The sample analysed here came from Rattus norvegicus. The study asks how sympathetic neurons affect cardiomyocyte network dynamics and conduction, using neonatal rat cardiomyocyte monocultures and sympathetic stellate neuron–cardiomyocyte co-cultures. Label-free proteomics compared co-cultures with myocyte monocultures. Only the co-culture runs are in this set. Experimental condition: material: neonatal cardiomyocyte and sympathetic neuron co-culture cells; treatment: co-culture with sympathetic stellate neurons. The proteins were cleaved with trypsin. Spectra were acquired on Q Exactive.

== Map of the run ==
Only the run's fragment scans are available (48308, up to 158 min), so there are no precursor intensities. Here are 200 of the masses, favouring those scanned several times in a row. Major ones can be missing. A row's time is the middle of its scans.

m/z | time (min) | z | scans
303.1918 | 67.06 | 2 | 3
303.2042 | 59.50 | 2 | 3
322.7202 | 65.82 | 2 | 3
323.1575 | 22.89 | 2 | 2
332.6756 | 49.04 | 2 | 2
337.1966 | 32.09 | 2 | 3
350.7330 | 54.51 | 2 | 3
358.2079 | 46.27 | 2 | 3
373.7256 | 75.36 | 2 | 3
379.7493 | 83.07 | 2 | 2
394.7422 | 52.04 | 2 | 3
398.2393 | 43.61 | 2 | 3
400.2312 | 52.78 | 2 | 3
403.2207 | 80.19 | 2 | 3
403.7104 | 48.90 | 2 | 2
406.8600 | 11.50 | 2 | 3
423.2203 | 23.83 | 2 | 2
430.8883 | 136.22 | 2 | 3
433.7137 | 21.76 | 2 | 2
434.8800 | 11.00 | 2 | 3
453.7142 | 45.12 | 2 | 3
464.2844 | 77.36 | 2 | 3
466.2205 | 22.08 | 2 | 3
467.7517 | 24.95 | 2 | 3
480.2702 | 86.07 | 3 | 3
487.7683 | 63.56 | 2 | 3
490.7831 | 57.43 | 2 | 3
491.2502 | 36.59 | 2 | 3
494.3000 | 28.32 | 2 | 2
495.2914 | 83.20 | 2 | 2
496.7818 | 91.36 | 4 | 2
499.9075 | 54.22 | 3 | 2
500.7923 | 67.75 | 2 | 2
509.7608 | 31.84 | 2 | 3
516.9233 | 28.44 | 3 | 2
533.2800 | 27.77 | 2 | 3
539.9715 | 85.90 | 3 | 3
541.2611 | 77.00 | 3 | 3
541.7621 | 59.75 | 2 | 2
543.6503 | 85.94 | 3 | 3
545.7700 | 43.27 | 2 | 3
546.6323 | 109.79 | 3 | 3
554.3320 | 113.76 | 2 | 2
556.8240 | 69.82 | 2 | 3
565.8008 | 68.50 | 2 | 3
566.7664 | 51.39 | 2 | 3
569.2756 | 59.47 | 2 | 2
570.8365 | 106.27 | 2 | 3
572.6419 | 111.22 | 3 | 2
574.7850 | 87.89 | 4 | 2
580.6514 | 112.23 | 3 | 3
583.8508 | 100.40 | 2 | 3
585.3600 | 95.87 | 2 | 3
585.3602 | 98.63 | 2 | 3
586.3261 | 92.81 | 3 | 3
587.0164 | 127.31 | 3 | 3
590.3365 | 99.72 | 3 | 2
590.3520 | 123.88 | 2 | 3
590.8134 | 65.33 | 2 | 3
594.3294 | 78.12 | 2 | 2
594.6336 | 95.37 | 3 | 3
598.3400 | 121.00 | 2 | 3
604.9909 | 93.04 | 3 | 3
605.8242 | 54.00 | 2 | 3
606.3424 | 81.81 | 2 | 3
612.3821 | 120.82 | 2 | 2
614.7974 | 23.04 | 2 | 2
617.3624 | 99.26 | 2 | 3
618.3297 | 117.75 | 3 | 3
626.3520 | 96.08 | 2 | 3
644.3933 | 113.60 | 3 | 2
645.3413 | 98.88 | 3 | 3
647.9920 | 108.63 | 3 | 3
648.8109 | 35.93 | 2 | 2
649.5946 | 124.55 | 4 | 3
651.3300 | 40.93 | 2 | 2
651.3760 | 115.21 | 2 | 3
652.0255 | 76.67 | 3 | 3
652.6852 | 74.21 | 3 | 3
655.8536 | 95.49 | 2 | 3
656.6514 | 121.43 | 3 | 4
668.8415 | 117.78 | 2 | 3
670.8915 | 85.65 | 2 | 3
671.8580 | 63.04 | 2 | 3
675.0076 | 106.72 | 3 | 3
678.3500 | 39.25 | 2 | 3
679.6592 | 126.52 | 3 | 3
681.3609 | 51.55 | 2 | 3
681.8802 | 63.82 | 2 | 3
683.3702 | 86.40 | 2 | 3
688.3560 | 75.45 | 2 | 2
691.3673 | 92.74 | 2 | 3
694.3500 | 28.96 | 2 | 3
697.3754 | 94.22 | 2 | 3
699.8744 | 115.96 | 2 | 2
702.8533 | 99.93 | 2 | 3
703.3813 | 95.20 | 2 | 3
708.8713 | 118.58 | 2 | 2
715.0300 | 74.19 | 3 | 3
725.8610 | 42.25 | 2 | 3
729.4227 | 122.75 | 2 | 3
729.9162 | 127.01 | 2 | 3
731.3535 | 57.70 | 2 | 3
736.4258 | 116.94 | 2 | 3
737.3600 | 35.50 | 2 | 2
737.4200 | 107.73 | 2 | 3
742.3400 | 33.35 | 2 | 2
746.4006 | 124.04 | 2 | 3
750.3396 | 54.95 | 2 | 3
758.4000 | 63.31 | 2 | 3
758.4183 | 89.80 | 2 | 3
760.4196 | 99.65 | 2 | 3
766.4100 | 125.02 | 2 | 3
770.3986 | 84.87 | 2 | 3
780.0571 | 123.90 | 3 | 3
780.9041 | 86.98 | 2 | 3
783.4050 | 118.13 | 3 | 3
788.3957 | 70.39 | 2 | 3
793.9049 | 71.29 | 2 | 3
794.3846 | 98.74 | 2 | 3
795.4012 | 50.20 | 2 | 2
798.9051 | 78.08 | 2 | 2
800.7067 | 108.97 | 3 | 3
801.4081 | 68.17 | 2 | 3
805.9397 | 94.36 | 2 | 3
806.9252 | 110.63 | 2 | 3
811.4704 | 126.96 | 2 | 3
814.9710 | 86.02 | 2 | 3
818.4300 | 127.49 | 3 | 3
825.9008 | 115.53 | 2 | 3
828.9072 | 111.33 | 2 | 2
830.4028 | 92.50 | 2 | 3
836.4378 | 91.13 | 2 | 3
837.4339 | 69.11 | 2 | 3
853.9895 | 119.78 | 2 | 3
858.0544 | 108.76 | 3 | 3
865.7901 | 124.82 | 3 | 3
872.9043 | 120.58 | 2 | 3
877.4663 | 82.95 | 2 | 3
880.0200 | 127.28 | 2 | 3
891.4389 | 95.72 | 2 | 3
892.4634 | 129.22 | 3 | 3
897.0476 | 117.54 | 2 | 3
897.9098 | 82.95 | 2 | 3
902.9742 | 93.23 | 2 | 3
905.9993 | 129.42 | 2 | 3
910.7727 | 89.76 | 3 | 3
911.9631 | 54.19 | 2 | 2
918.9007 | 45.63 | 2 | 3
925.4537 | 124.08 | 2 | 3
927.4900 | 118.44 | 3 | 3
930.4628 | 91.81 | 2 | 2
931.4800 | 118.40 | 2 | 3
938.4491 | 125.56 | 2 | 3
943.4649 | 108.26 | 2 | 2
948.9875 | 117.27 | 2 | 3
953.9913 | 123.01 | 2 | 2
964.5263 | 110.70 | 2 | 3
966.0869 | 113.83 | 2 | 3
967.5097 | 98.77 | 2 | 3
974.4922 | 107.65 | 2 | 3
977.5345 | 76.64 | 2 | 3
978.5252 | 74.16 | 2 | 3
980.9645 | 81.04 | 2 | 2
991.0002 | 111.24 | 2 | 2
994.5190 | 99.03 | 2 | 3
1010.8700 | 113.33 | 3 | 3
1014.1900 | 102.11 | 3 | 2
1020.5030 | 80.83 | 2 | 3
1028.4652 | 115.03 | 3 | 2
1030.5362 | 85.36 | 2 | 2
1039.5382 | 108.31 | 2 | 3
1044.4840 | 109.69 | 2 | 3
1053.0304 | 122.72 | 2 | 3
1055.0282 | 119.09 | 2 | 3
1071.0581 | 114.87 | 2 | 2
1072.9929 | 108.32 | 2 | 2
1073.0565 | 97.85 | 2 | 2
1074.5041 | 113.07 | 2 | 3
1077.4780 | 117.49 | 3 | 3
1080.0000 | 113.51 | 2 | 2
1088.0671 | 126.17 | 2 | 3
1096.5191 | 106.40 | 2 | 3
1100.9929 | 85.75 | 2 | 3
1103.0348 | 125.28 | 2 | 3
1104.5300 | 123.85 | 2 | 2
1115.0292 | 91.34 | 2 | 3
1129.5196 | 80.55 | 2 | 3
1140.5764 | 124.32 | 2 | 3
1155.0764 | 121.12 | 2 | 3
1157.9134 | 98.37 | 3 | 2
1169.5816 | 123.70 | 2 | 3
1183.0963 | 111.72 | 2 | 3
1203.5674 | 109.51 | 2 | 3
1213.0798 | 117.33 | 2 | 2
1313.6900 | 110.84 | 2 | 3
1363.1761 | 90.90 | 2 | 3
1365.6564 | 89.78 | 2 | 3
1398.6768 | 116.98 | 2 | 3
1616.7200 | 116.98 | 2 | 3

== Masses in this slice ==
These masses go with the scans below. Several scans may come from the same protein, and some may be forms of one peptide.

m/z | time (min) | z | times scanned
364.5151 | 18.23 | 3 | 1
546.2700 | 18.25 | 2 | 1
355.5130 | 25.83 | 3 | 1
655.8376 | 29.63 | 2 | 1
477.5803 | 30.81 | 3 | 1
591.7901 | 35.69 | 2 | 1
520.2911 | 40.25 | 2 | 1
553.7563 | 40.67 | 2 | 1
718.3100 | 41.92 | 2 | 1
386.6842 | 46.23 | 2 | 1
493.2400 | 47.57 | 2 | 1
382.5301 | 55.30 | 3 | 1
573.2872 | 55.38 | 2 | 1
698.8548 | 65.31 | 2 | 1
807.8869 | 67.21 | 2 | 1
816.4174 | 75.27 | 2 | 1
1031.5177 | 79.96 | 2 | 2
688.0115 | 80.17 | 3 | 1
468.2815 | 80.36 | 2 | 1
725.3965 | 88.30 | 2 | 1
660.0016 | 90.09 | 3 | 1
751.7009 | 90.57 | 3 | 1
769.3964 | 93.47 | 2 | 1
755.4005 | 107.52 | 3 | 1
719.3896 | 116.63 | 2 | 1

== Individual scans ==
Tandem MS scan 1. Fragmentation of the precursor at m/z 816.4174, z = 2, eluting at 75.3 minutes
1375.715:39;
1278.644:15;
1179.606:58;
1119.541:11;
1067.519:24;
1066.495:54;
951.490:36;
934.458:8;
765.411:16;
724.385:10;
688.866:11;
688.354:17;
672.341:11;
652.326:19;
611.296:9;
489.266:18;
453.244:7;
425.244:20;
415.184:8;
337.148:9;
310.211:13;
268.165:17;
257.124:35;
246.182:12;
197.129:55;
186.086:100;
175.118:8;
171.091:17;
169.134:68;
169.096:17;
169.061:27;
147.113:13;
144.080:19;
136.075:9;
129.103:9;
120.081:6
Putative peptide: GQAPVIDGELYNEVK
Match confidence: very high
Also possible: none found
Source protein: Nuclear migration protein nudC (Nudc, Q63525)
Annotation: 129.103 y1-18, 136.075 imm. Y, 147.113 y1, 169.061 b2-17, 169.096 int AP, 169.134 int PV-28, 186.086 b2, 197.129 int PV, 246.182 y2, 257.124 b3, 268.165 int APV, 310.211 int PVI, 337.148 b4-17, 415.184 int IDGE, 453.244 b5, 489.266 y4, 652.326 y5, 688.354 y12^2, 765.411 y6, 934.458 y8-17, 951.490 y8, 1066.495 y9, 1179.606 y10, 1278.644 y11, 1375.715 y12

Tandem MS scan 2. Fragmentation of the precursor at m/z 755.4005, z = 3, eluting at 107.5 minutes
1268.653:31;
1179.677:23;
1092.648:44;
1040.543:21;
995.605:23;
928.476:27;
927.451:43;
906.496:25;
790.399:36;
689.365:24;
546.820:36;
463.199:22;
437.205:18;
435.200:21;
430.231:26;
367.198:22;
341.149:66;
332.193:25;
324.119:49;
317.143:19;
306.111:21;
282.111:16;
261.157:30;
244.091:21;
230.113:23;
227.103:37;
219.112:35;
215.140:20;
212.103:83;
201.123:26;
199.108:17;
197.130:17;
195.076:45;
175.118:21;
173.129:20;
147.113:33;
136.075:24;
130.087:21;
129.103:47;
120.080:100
Putative peptide: NPELSTQLIDIIHTAASQANK
Match confidence: very high
Also possible: none found
Source protein: Testis expressed gene 10 (Predicted) (Tex10, A6KJF4)
Annotation: 129.103 y1-18, 130.087 y1-17, 147.113 y1, 173.129 int LS-28, 195.076 b2-17, 199.108 int PE-28, 201.123 int LS, 212.103 b2, 227.103 int PE, 230.113 int TQ, 261.157 y2, 317.143 int STQ, 324.119 b3-17, 332.193 y3, 341.149 b3, 430.231 int LSTQ, 437.205 b4-17, 689.365 y7, 790.399 y8, 927.451 y9, 1040.543 y10, 1268.653 y12

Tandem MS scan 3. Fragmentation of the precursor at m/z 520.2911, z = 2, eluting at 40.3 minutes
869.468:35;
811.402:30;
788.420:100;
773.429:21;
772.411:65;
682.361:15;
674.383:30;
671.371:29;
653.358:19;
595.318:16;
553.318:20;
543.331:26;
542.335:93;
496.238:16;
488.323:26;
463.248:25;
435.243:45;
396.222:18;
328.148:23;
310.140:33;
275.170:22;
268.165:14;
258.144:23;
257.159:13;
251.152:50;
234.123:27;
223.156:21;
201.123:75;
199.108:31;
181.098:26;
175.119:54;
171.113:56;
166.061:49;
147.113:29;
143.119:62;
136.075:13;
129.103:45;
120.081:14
Putative peptide: AVPTEPAVQK
Match confidence: very high
Also possible: none found
Source protein: Adenosine 3'-phospho 5'-phosphosulfate transporter 1 (Slc35b2, F7FLA1)
Annotation: 129.103 y1-18, 143.119 a2, 147.113 y1, 171.113 b2, 257.159 y2-18, 258.144 y2-17, 268.165 b3, 275.170 y2, 310.140 int PTE-18, 328.148 int PTE, 396.222 int PAVQ, 435.243 y8^2, 496.238 int PTEPA, 542.335 y5, 595.318 b6, 653.358 y6-18, 671.371 y6, 772.411 y7, 869.468 y8

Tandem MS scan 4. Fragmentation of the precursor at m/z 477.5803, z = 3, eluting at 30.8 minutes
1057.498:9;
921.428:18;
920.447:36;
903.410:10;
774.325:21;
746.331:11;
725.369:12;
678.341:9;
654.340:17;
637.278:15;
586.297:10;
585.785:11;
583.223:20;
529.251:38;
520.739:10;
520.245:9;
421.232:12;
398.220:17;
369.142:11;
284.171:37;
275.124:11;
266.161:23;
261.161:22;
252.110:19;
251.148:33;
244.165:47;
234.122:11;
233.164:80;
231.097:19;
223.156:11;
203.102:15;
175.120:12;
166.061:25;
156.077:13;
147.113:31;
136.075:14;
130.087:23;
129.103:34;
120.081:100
Putative peptide: LFIHNQEQHHK
Match confidence: very high
Also possible: none found
Source protein: Procollagen-lysine,2-oxoglutarate 5-dioxygenase 1 (Plod1, Q63321)
Annotation: 120.081 imm. F, 129.103 y1-18, 130.087 y1-17, 147.113 y1, 233.164 a2, 252.110 int HN, 261.161 b2, 266.161 y2-18, 275.124 int HH, 284.171 y2, 398.220 int FIH, 421.232 y3, 520.245 y8-18^2, 520.739 y8-17^2, 529.251 y8^2, 678.341 y5, 903.410 y7-17, 920.447 y7, 1057.498 y8

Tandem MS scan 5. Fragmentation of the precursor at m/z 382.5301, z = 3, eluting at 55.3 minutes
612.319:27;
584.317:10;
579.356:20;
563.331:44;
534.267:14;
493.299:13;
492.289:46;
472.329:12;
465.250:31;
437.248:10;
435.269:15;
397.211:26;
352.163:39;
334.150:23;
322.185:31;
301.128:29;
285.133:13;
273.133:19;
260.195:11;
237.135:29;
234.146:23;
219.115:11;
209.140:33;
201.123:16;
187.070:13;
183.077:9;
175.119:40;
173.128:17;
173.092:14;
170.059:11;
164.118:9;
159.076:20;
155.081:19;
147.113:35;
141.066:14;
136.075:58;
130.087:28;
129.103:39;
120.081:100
Putative peptide: HVDLFHYSK
Match confidence: very high
Also possible: none found
Source protein: Procollagen-lysine,2-oxoglutarate 5-dioxygenase 1 (Plod1, Q63321)
Annotation: 120.081 imm. F, 129.103 y1-18, 130.087 y1-17, 136.075 imm. Y, 147.113 y1, 209.140 a2, 234.146 y2, 237.135 b2, 285.133 int FH, 334.150 b3-18, 352.163 b3, 397.211 y3, 465.250 b4, 534.267 y4, 584.317 a5, 612.319 b5

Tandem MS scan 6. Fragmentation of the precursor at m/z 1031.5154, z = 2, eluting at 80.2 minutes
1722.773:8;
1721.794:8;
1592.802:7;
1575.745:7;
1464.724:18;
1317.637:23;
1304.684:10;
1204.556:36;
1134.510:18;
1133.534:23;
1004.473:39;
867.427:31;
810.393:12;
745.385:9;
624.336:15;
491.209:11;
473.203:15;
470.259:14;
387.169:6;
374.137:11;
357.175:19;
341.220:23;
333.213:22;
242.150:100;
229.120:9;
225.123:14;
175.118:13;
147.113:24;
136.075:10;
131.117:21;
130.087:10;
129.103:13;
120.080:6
Putative peptide: LQVEQFLAEHGGEYQSVK
Match confidence: very high
Also possible: none found
Source protein: Procollagen-lysine,2-oxoglutarate 5-dioxygenase 1 (Plod1, Q63321)
Annotation: 120.080 imm. F, 129.103 y1-18, 130.087 y1-17, 136.075 imm. Y, 147.113 y1, 225.123 b2-17, 229.120 int VE, 242.150 b2, 333.213 y3, 341.220 b3, 357.175 int QVE, 470.259 b4, 624.336 y5, 745.385 b6, 810.393 y7, 867.427 y8, 1004.473 y9, 1133.534 y10, 1204.556 y11, 1317.637 y12, 1464.724 y13, 1575.745 y14-17, 1592.802 y14, 1721.794 y15

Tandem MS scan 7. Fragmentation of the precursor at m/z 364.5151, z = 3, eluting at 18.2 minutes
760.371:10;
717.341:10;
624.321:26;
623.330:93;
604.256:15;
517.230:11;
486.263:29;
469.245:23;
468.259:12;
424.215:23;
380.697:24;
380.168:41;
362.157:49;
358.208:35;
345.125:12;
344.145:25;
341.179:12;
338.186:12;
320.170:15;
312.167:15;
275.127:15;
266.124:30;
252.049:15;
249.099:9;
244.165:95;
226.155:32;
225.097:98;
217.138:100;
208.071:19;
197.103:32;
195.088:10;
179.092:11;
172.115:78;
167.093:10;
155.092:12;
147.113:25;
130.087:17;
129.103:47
Putative peptide: MISHHQNPK
Match confidence: high
Also possible: none found
Source protein: a variant or close relative of NADH-ubiquinone oxidoreductase chain 2 (Mt-nd2, P11662)
Annotation: 129.103 y1-18, 130.087 y1-17, 147.113 y1, 197.103 int SH-28, 217.138 a2, 225.097 int SH, 226.155 y2-18, 244.165 y2, 266.124 int HQ, 275.127 int HH, 312.167 y5^2, 341.179 y3-17, 344.145 int SHH-18, 358.208 y3, 362.157 int SHH, 380.168 int HQN, 380.697 y6^2, 424.215 y7^2, 468.259 y4-18, 469.245 y4-17, 486.263 y4, 517.230 int HHQN, 623.330 y5, 760.371 y6

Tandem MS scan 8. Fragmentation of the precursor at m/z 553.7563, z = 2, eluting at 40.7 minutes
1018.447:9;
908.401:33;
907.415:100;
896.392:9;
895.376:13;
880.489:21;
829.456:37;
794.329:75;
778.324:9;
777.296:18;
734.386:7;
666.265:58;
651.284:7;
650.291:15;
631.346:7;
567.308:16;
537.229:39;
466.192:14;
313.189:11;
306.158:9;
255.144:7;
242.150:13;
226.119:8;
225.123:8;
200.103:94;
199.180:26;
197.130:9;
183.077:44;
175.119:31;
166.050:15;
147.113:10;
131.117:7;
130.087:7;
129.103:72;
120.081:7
Putative peptide: AQLQEAC(cam)MR
Match confidence: very high
Also possible: none found
Source protein: Tripartite motif-containing protein 72 (Trim72, A0JPQ4)
Annotation: 175.119 y1, 183.077 b2-17, 200.103 b2, 242.150 int QL, 306.158 y2, 313.189 b3, 466.192 y3, 537.229 y4, 666.265 y5, 777.296 y6-17, 794.329 y6, 907.415 y7, 1018.447 y8-17

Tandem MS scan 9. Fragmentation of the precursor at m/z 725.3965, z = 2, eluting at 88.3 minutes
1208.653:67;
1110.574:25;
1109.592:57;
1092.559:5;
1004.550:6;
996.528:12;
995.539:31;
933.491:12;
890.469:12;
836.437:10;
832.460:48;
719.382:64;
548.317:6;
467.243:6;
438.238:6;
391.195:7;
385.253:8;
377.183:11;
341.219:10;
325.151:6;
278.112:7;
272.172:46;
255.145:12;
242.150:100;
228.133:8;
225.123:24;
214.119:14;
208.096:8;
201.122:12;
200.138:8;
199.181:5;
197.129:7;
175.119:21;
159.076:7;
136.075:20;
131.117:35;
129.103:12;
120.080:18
Putative peptide: LQVNYLGNYIPR
Match confidence: very high
Also possible: none found
Source protein: Procollagen-lysine,2-oxoglutarate 5-dioxygenase 1 (Plod1, Q63321)
Annotation: 136.075 imm. Y, 175.119 y1, 200.138 int QV-28, 214.119 int VN, 225.123 b2-17, 228.133 int QV, 242.150 b2, 255.145 y2-17, 272.172 y2, 278.112 int NY, 341.219 b3, 377.183 int VNY, 385.253 y3, 391.195 int NYL, 438.238 b4-17, 548.317 y4, 719.382 y6, 832.460 y7, 995.539 y8, 1092.559 y9-17, 1109.592 y9, 1208.653 y10

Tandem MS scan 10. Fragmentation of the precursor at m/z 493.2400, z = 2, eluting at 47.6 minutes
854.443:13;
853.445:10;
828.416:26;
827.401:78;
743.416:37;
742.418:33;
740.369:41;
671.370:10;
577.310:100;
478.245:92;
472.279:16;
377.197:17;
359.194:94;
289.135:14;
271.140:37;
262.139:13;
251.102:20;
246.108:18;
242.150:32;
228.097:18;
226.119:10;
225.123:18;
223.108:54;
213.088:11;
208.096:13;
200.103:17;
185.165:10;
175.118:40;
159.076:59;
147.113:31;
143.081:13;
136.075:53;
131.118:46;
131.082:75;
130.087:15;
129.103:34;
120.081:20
Putative peptide: SASYVTAMR
Match confidence: very high
Also possible: none found
Source protein: Poly [ADP-ribose] polymerase (Parp3, A0A8I5ZLL0)
Annotation: 131.082 a2, 136.075 imm. Y, 159.076 b2, 175.118 y1, 223.108 int SY-28, 228.097 b3-18, 246.108 b3, 251.102 int SY, 289.135 y2-17, 377.197 y3, 478.245 y4, 577.310 y5, 740.369 y6, 827.401 y7

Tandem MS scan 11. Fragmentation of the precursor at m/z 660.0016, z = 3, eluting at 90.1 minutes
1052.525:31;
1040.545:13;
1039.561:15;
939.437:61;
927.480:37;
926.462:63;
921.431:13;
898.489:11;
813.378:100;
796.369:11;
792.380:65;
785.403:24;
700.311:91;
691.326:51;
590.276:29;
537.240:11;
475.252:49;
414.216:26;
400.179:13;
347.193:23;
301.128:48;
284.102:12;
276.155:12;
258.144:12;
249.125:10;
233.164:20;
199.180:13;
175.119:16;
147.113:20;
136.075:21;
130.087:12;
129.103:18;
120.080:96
Putative peptide: YHLGNDIILFTTDGAAEK
Match confidence: very high
Also possible: none found
Source protein: Beta-galactosidase (Glb1, A6I3N5)
Annotation: 120.080 imm. F, 129.103 y1-18, 130.087 y1-17, 136.075 imm. Y, 147.113 y1, 249.125 int FT, 258.144 y2-18, 276.155 y2, 301.128 b2, 347.193 y3, 414.216 b3, 475.252 y5, 590.276 y6, 691.326 y7, 700.311 b6, 792.380 y8, 796.369 b7-17, 813.378 b7, 921.431 y9-18, 926.462 b8, 939.437 y9, 1039.561 b9, 1052.525 y10

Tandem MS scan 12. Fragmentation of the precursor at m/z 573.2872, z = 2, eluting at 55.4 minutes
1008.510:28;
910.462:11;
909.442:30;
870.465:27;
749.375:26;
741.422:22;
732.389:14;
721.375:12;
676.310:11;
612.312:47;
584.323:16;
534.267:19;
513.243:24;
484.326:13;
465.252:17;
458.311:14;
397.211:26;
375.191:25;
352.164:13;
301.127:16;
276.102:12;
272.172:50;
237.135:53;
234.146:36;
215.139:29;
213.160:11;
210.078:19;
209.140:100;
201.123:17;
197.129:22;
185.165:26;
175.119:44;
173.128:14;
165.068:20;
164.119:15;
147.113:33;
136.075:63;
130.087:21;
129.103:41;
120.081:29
The same neutral mass as scan 5, at another charge and at about the same time. Recurring here: that scan's b2, b3, b4, b5, y1, y2, y3 and y4.
Putative peptide: HVDLFHYSK
Match confidence: very high
Also possible: none found
Source protein: Procollagen-lysine,2-oxoglutarate 5-dioxygenase 1 (Plod1, Q63321)
Annotation: 120.081 imm. F, 129.103 y1-18, 130.087 y1-17, 136.075 imm. Y, 147.113 y1, 209.140 a2, 234.146 y2, 237.135 b2, 352.164 b3, 375.191 b6^2, 397.211 y3, 465.252 b4, 513.243 int DLFH, 534.267 y4, 584.323 a5, 612.312 b5, 721.375 a6, 749.375 b6, 909.442 y7, 1008.510 y8

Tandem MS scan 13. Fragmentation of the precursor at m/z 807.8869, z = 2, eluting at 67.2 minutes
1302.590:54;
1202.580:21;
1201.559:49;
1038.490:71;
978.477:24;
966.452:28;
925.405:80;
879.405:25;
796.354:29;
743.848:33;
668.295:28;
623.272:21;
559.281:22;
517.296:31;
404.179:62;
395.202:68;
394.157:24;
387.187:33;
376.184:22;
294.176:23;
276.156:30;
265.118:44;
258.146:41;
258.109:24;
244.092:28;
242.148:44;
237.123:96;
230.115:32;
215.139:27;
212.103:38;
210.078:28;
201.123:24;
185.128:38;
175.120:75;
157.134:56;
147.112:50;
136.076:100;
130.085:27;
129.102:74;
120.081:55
Putative peptide: AIQTYLEQTGN(deam)GYR
Match confidence: very high
Also possible: none found
Source protein: Poly [ADP-ribose] polymerase (Parp3, A0A8I5ZLL0)
Annotation: 136.076 imm. Y, 157.134 a2, 175.120 y1, 185.128 b2, 212.103 int QT-18, 230.115 int QT, 237.123 int TY-28, 242.148 int IQ, 258.109 int EQ, 265.118 int TY, 395.202 y3, 559.281 b5-18, 668.295 y6, 796.354 y7, 925.405 y8, 1038.490 y9, 1201.559 y10, 1202.580 b11-18, 1302.590 y11

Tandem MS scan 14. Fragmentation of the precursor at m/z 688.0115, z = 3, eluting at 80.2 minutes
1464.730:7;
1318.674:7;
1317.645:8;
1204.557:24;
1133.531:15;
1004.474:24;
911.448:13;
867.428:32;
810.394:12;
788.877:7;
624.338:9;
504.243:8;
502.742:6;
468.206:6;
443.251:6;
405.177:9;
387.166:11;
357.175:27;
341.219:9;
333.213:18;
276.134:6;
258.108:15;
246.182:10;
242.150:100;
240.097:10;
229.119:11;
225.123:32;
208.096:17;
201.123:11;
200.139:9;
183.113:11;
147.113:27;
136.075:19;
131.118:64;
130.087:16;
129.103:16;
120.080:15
The same neutral mass as scan 6, at another charge and at about the same time. Shared peaks include scan 6's y5, y7, y8, y9, y10, y11, y12 and y13.
Putative peptide: LQVEQFLAEHGGEYQSVK
Match confidence: very high
Also possible: none found
Source protein: Procollagen-lysine,2-oxoglutarate 5-dioxygenase 1 (Plod1, Q63321)
Annotation: 120.080 imm. F, 129.103 y1-18, 130.087 y1-17, 136.075 imm. Y, 147.113 y1, 201.123 int VE-28, 225.123 b2-17, 229.119 int VE, 240.097 int EQ-18, 242.150 b2, 246.182 y2, 258.108 int EQ, 276.134 int QF, 333.213 y3, 341.219 b3, 357.175 int QVE, 387.166 int EQF-18, 405.177 int EQF, 502.742 y9^2, 504.243 int VEQF, 624.338 y5, 810.394 y7, 867.428 y8, 1004.474 y9, 1133.531 y10, 1204.557 y11, 1317.645 y12, 1464.730 y13

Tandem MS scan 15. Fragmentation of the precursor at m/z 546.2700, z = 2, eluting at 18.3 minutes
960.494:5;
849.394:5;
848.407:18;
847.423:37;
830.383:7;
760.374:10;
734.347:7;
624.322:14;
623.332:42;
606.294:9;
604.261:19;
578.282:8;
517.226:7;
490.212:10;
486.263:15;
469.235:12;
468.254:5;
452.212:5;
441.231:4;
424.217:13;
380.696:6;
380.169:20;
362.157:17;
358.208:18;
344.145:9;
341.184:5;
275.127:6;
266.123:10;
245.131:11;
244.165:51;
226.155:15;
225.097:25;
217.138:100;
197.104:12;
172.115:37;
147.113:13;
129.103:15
Same neutral mass as scan 7, at another charge and at about the same time. Shared peaks include that scan's y1, y2, y3, y4, y5, y6, y6^2 and y7^2.
Putative peptide: MISHHQNPK
Match confidence: high
Also possible: none found
Source protein: a variant or close relative of NADH-ubiquinone oxidoreductase chain 2 (Mt-nd2, P11662)
Annotation: 129.103 y1-18, 147.113 y1, 197.104 int SH-28, 217.138 a2, 225.097 int SH, 226.155 y2-18, 244.165 y2, 245.131 b2, 266.123 int HQ, 275.127 int HH, 341.184 y3-17, 344.145 int SHH-18, 358.208 y3, 362.157 int SHH, 380.169 int HQN, 380.696 y6^2, 424.217 y7^2, 468.254 y4-18, 469.235 y4-17, 486.263 y4, 490.212 int SHHQ, 517.226 int HHQN, 606.294 b5, 623.332 y5, 734.347 b6, 760.374 y6, 830.383 b7-18, 847.423 y7, 960.494 y8

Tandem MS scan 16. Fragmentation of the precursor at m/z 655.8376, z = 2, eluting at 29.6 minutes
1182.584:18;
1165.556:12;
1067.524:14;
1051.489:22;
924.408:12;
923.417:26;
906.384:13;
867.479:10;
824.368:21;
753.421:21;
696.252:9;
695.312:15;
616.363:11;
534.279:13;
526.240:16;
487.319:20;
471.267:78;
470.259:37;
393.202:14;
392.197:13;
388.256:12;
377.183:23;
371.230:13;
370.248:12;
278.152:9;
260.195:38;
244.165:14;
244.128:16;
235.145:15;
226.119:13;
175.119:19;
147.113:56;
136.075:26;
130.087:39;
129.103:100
Putative peptide: KDAENHEVQLK
Match confidence: very high
Also possible: none found
Source protein: Nuclear migration protein nudC (Nudc, Q63525)
Annotation: 129.103 y1-18, 130.087 y1-17, 147.113 y1, 226.119 b2-18, 244.128 b2, 260.195 y2, 370.248 y3-18, 371.230 y3-17, 388.256 y3, 470.259 int EVQL, 487.319 y4, 526.240 b9^2, 534.279 y9^2, 616.363 y5, 695.312 b6, 753.421 y6, 824.368 b7, 867.479 y7, 906.384 b8-17, 923.417 b8, 1051.489 b9, 1165.556 y10-17, 1182.584 y10

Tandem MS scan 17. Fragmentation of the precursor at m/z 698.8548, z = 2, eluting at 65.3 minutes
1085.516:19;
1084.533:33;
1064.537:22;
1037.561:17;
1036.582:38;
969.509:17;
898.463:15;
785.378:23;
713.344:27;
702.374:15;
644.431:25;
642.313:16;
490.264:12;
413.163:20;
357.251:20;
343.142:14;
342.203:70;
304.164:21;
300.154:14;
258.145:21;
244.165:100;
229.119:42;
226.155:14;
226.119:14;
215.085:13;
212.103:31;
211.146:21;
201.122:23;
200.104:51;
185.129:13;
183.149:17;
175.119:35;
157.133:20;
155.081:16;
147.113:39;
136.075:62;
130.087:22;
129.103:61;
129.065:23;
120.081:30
Putative peptide: no peptide assigned

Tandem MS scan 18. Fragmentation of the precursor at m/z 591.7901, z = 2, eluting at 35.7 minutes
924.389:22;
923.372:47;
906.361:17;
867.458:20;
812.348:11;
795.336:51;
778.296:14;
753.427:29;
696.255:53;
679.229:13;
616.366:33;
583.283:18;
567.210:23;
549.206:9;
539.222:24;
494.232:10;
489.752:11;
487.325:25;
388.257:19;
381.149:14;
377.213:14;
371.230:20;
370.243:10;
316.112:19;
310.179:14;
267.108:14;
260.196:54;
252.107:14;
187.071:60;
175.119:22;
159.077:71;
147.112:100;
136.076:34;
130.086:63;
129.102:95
Compared with scan 16, this peptide measures about 128.09 Da lighter. The peaks in common include that scan's y1, y2, y3, y4, y5 and y6. Moved by the same mass: that scan's b6 to 567.210 (b5 here), b8 to 795.336 (b7 here).
Putative peptide: DAENHEVQLK
Match confidence: very high
Also possible: none found
Source protein: Nuclear migration protein nudC (Nudc, Q63525)
Annotation: 129.102 y1-18, 130.086 y1-17, 147.112 y1, 159.077 a2, 187.071 b2, 252.107 int NH, 260.196 y2, 267.108 int HE, 316.112 b3, 370.243 y3-18, 371.230 y3-17, 377.213 y6^2, 381.149 int ENH, 388.257 y3, 487.325 y4, 489.752 y8-18^2, 494.232 int HEVQ, 539.222 a5, 549.206 b5-18, 567.210 b5, 583.283 prec-17^2, 616.366 y5, 679.229 b6-17, 696.255 b6, 753.427 y6, 778.296 b7-17, 795.336 b7, 867.458 y7, 906.361 b8-17, 923.372 b8

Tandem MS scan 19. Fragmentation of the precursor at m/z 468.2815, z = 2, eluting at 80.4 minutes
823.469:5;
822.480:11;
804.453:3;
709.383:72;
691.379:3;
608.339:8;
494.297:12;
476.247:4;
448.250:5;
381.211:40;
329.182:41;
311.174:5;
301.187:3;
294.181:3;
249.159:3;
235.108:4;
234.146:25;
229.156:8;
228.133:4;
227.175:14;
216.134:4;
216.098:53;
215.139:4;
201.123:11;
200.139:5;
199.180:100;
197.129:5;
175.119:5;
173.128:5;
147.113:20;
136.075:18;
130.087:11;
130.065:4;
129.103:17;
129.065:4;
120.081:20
Putative peptide: LITNIFSK
Match confidence: very high
Also possible: none found
Source protein: Poly [ADP-ribose] polymerase (Parp3, A0A8I5ZLL0)
Annotation: 120.081 imm. F, 129.103 y1-18, 130.087 y1-17, 147.113 y1, 197.129 int IT-18, 199.180 a2, 200.139 int NI-28, 215.139 int IT, 216.098 int TN, 216.134 y2-18, 227.175 b2, 228.133 int NI, 234.146 y2, 235.108 int FS, 329.182 int ITN, 381.211 y3, 476.247 int TNIF, 494.297 y4, 608.339 y5, 691.379 y6-18, 709.383 y6, 804.453 y7-18, 822.480 y7

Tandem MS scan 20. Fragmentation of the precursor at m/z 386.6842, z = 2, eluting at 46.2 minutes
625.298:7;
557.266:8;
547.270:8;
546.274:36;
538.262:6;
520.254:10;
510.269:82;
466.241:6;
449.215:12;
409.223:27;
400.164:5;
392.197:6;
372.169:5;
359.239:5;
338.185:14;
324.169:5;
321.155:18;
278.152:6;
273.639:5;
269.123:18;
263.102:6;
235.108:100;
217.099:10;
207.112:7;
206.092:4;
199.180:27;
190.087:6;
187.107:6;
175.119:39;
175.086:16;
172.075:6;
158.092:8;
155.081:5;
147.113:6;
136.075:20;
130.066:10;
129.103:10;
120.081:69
Putative peptide: none found

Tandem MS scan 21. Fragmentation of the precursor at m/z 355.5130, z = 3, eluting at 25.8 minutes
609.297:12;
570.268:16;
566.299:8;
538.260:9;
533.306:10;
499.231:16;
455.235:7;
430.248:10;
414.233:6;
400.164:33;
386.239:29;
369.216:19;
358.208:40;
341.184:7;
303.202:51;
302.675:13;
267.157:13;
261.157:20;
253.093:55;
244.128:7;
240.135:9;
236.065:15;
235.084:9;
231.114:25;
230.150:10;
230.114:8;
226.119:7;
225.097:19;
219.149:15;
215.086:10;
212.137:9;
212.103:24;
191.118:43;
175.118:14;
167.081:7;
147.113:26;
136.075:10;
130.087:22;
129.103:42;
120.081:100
Putative peptide: DHFVAHPNK
Match confidence: very high
Also possible: none found
Source protein: Poly [ADP-ribose] polymerase (Parp3, A0A8I5ZLL0)
Annotation: 120.081 imm. F, 129.103 y1-18, 130.087 y1-17, 147.113 y1, 212.103 int PN, 225.097 a2, 235.084 b2-18, 244.128 y2-17, 253.093 b2, 261.157 y2, 341.184 y3-17, 358.208 y3, 400.164 b3, 499.231 b4, 566.299 y5, 570.268 b5

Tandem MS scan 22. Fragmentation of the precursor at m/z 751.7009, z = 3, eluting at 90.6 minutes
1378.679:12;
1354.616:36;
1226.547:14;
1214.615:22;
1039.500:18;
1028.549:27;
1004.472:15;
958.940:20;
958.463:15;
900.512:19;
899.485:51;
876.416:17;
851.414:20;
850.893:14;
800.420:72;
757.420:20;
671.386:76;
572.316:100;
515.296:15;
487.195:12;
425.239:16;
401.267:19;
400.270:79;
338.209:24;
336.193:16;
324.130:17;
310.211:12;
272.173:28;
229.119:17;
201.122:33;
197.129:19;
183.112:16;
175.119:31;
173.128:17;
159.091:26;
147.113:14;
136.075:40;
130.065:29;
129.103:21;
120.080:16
Putative peptide: (pyro)-QLLSQGEHYWEVEVGDKPR
Match confidence: very high
Also possible: none found
Source protein: Tripartite motif-containing protein 72 (Trim72, A0JPQ4)
Annotation: 136.075 imm. Y, 159.091 imm. W, 173.128 int LS-28, 175.119 y1, 183.112 int LS-18, 197.129 a2, 201.122 int LS, 229.119 int EV, 272.173 y2, 310.211 a3, 324.130 int GEH, 336.193 y6^2, 338.209 b3, 400.270 y3, 425.239 b4, 487.195 int GEHY, 515.296 y4, 572.316 y5, 671.386 y6, 800.420 y7, 850.893 y14^2, 876.416 b8, 899.485 y8, 958.463 y16^2, 1028.549 y9, 1039.500 b9, 1214.615 y10, 1354.616 b11

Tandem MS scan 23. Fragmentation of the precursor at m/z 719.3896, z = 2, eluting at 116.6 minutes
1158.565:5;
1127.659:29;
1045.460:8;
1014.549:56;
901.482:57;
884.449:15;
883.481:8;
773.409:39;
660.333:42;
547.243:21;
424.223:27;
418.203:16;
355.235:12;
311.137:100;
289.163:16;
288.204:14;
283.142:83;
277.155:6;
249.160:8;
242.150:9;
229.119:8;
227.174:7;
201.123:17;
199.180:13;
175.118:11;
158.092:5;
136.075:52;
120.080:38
Putative peptide: FYIIQLLEEGGR
Match confidence: very high
Also possible: none found
Source protein: Poly [ADP-ribose] polymerase (Parp3, A0A8I5ZLL0)
Annotation: 120.080 imm. F, 136.075 imm. Y, 158.092 y1-17, 175.118 y1, 199.180 int II-28, 227.174 int II, 242.150 int IQ, 249.160 int YI-28, 277.155 int YI, 283.142 a2, 289.163 y3, 311.137 b2, 355.235 int IIQ, 418.203 y4, 424.223 b3, 547.243 y5, 660.333 y6, 773.409 y7, 883.481 y8-18, 884.449 y8-17, 901.482 y8, 1014.549 y9, 1127.659 y10

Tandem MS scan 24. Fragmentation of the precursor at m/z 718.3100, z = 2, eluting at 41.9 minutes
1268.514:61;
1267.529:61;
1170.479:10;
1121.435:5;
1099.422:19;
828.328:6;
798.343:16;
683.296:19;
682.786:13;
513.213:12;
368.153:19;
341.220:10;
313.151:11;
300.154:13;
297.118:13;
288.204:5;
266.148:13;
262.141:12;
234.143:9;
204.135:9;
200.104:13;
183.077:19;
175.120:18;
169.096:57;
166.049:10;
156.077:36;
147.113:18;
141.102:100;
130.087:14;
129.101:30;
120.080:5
Putative peptide: APPAGEDTC(cam)QFDK
Match confidence: very high
Also possible: none found
Source protein: Tripartite motif-containing protein 72 (Trim72, A0JPQ4)
Annotation: 120.080 imm. F, 129.101 y1-18, 130.087 y1-17, 141.102 a2, 147.113 y1, 169.096 b2, 262.141 y2, 266.148 b3, 682.786 y12^2, 798.343 y6, 1099.422 y9, 1170.479 y10, 1267.529 y11

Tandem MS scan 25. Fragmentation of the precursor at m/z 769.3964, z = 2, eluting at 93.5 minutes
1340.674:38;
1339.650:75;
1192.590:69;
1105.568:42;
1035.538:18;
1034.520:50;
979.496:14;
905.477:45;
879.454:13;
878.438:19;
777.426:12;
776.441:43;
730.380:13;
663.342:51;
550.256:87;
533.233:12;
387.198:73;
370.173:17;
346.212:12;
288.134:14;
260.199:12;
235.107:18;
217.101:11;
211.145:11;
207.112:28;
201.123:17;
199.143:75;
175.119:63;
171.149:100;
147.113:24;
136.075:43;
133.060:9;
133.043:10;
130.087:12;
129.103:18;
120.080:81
Putative peptide: VVFSAEELIYPDR
Match confidence: very high
Also possible: none found
Source protein: Procollagen-lysine,2-oxoglutarate 5-dioxygenase 1 (Plod1, Q63321)
Annotation: 120.080 imm. F, 136.075 imm. Y, 171.149 a2, 175.119 y1, 199.143 b2, 207.112 int FS-28, 235.107 int FS, 346.212 b3, 370.173 y3-17, 387.198 y3, 533.233 y4-17, 550.256 y4, 663.342 y5, 776.441 y6, 905.477 y7, 1034.520 y8, 1105.568 y9, 1192.590 y10, 1339.650 y11

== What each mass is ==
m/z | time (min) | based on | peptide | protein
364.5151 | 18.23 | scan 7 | MISHHQNPK | a variant or close relative of Mt-nd2
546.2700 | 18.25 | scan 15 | MISHHQNPK | a variant or close relative of Mt-nd2
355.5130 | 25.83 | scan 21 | DHFVAHPNK | Parp3
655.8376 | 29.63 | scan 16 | KDAENHEVQLK | Nudc
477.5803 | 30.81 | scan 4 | LFIHNQEQHHK | Plod1
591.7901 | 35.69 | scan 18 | DAENHEVQLK | Nudc
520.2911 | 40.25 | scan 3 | AVPTEPAVQK | Slc35b2
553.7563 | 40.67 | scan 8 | AQLQEAC(cam)MR | Trim72
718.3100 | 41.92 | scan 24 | APPAGEDTC(cam)QFDK | Trim72
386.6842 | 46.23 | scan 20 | not assigned | -
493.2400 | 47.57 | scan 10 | SASYVTAMR | Parp3
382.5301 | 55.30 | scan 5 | HVDLFHYSK | Plod1
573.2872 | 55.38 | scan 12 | HVDLFHYSK | Plod1
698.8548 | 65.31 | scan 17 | not assigned | -
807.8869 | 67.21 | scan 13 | AIQTYLEQTGN(deam)GYR | Parp3
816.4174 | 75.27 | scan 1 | GQAPVIDGELYNEVK | Nudc
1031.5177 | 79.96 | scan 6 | LQVEQFLAEHGGEYQSVK | Plod1
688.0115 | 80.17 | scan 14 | LQVEQFLAEHGGEYQSVK | Plod1
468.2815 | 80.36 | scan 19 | LITNIFSK | Parp3
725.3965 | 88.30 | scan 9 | LQVNYLGNYIPR | Plod1
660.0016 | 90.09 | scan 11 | YHLGNDIILFTTDGAAEK | Glb1
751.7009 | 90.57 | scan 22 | (pyro)-QLLSQGEHYWEVEVGDKPR | Trim72
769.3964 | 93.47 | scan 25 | VVFSAEELIYPDR | Plod1
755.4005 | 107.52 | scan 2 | NPELSTQLIDIIHTAASQANK | Tex10
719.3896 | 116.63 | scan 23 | FYIIQLLEEGGR | Parp3

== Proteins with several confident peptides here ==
- Scans 1, 16 and 18: 3 peptides of Nuclear migration protein nudC (Nudc, Q63525). These scans cover residues 123-133 and 214-228 of its 332 residues.
- Scans 4, 5, 6, 9, 12, 14 and 25: 5 peptides of Procollagen-lysine,2-oxoglutarate 5-dioxygenase 1 (Plod1, Q63321). These scans cover residues 125-137, 249-260, 321-349 and 469-477 of its 728 residues.
- Scans 8, 22 and 24: 3 peptides of Tripartite motif-containing protein 72 (Trim72, A0JPQ4). These scans cover residues 138-146, 318-330 and 338-356 of its 477 residues.
- Scans 10, 13, 19, 21 and 23: 5 peptides of Poly [ADP-ribose] polymerase (Parp3, A0A8I5ZLL0). These scans cover residues 80-91, 138-146, 185-192, 331-344 and 415-423 of its 526 residues.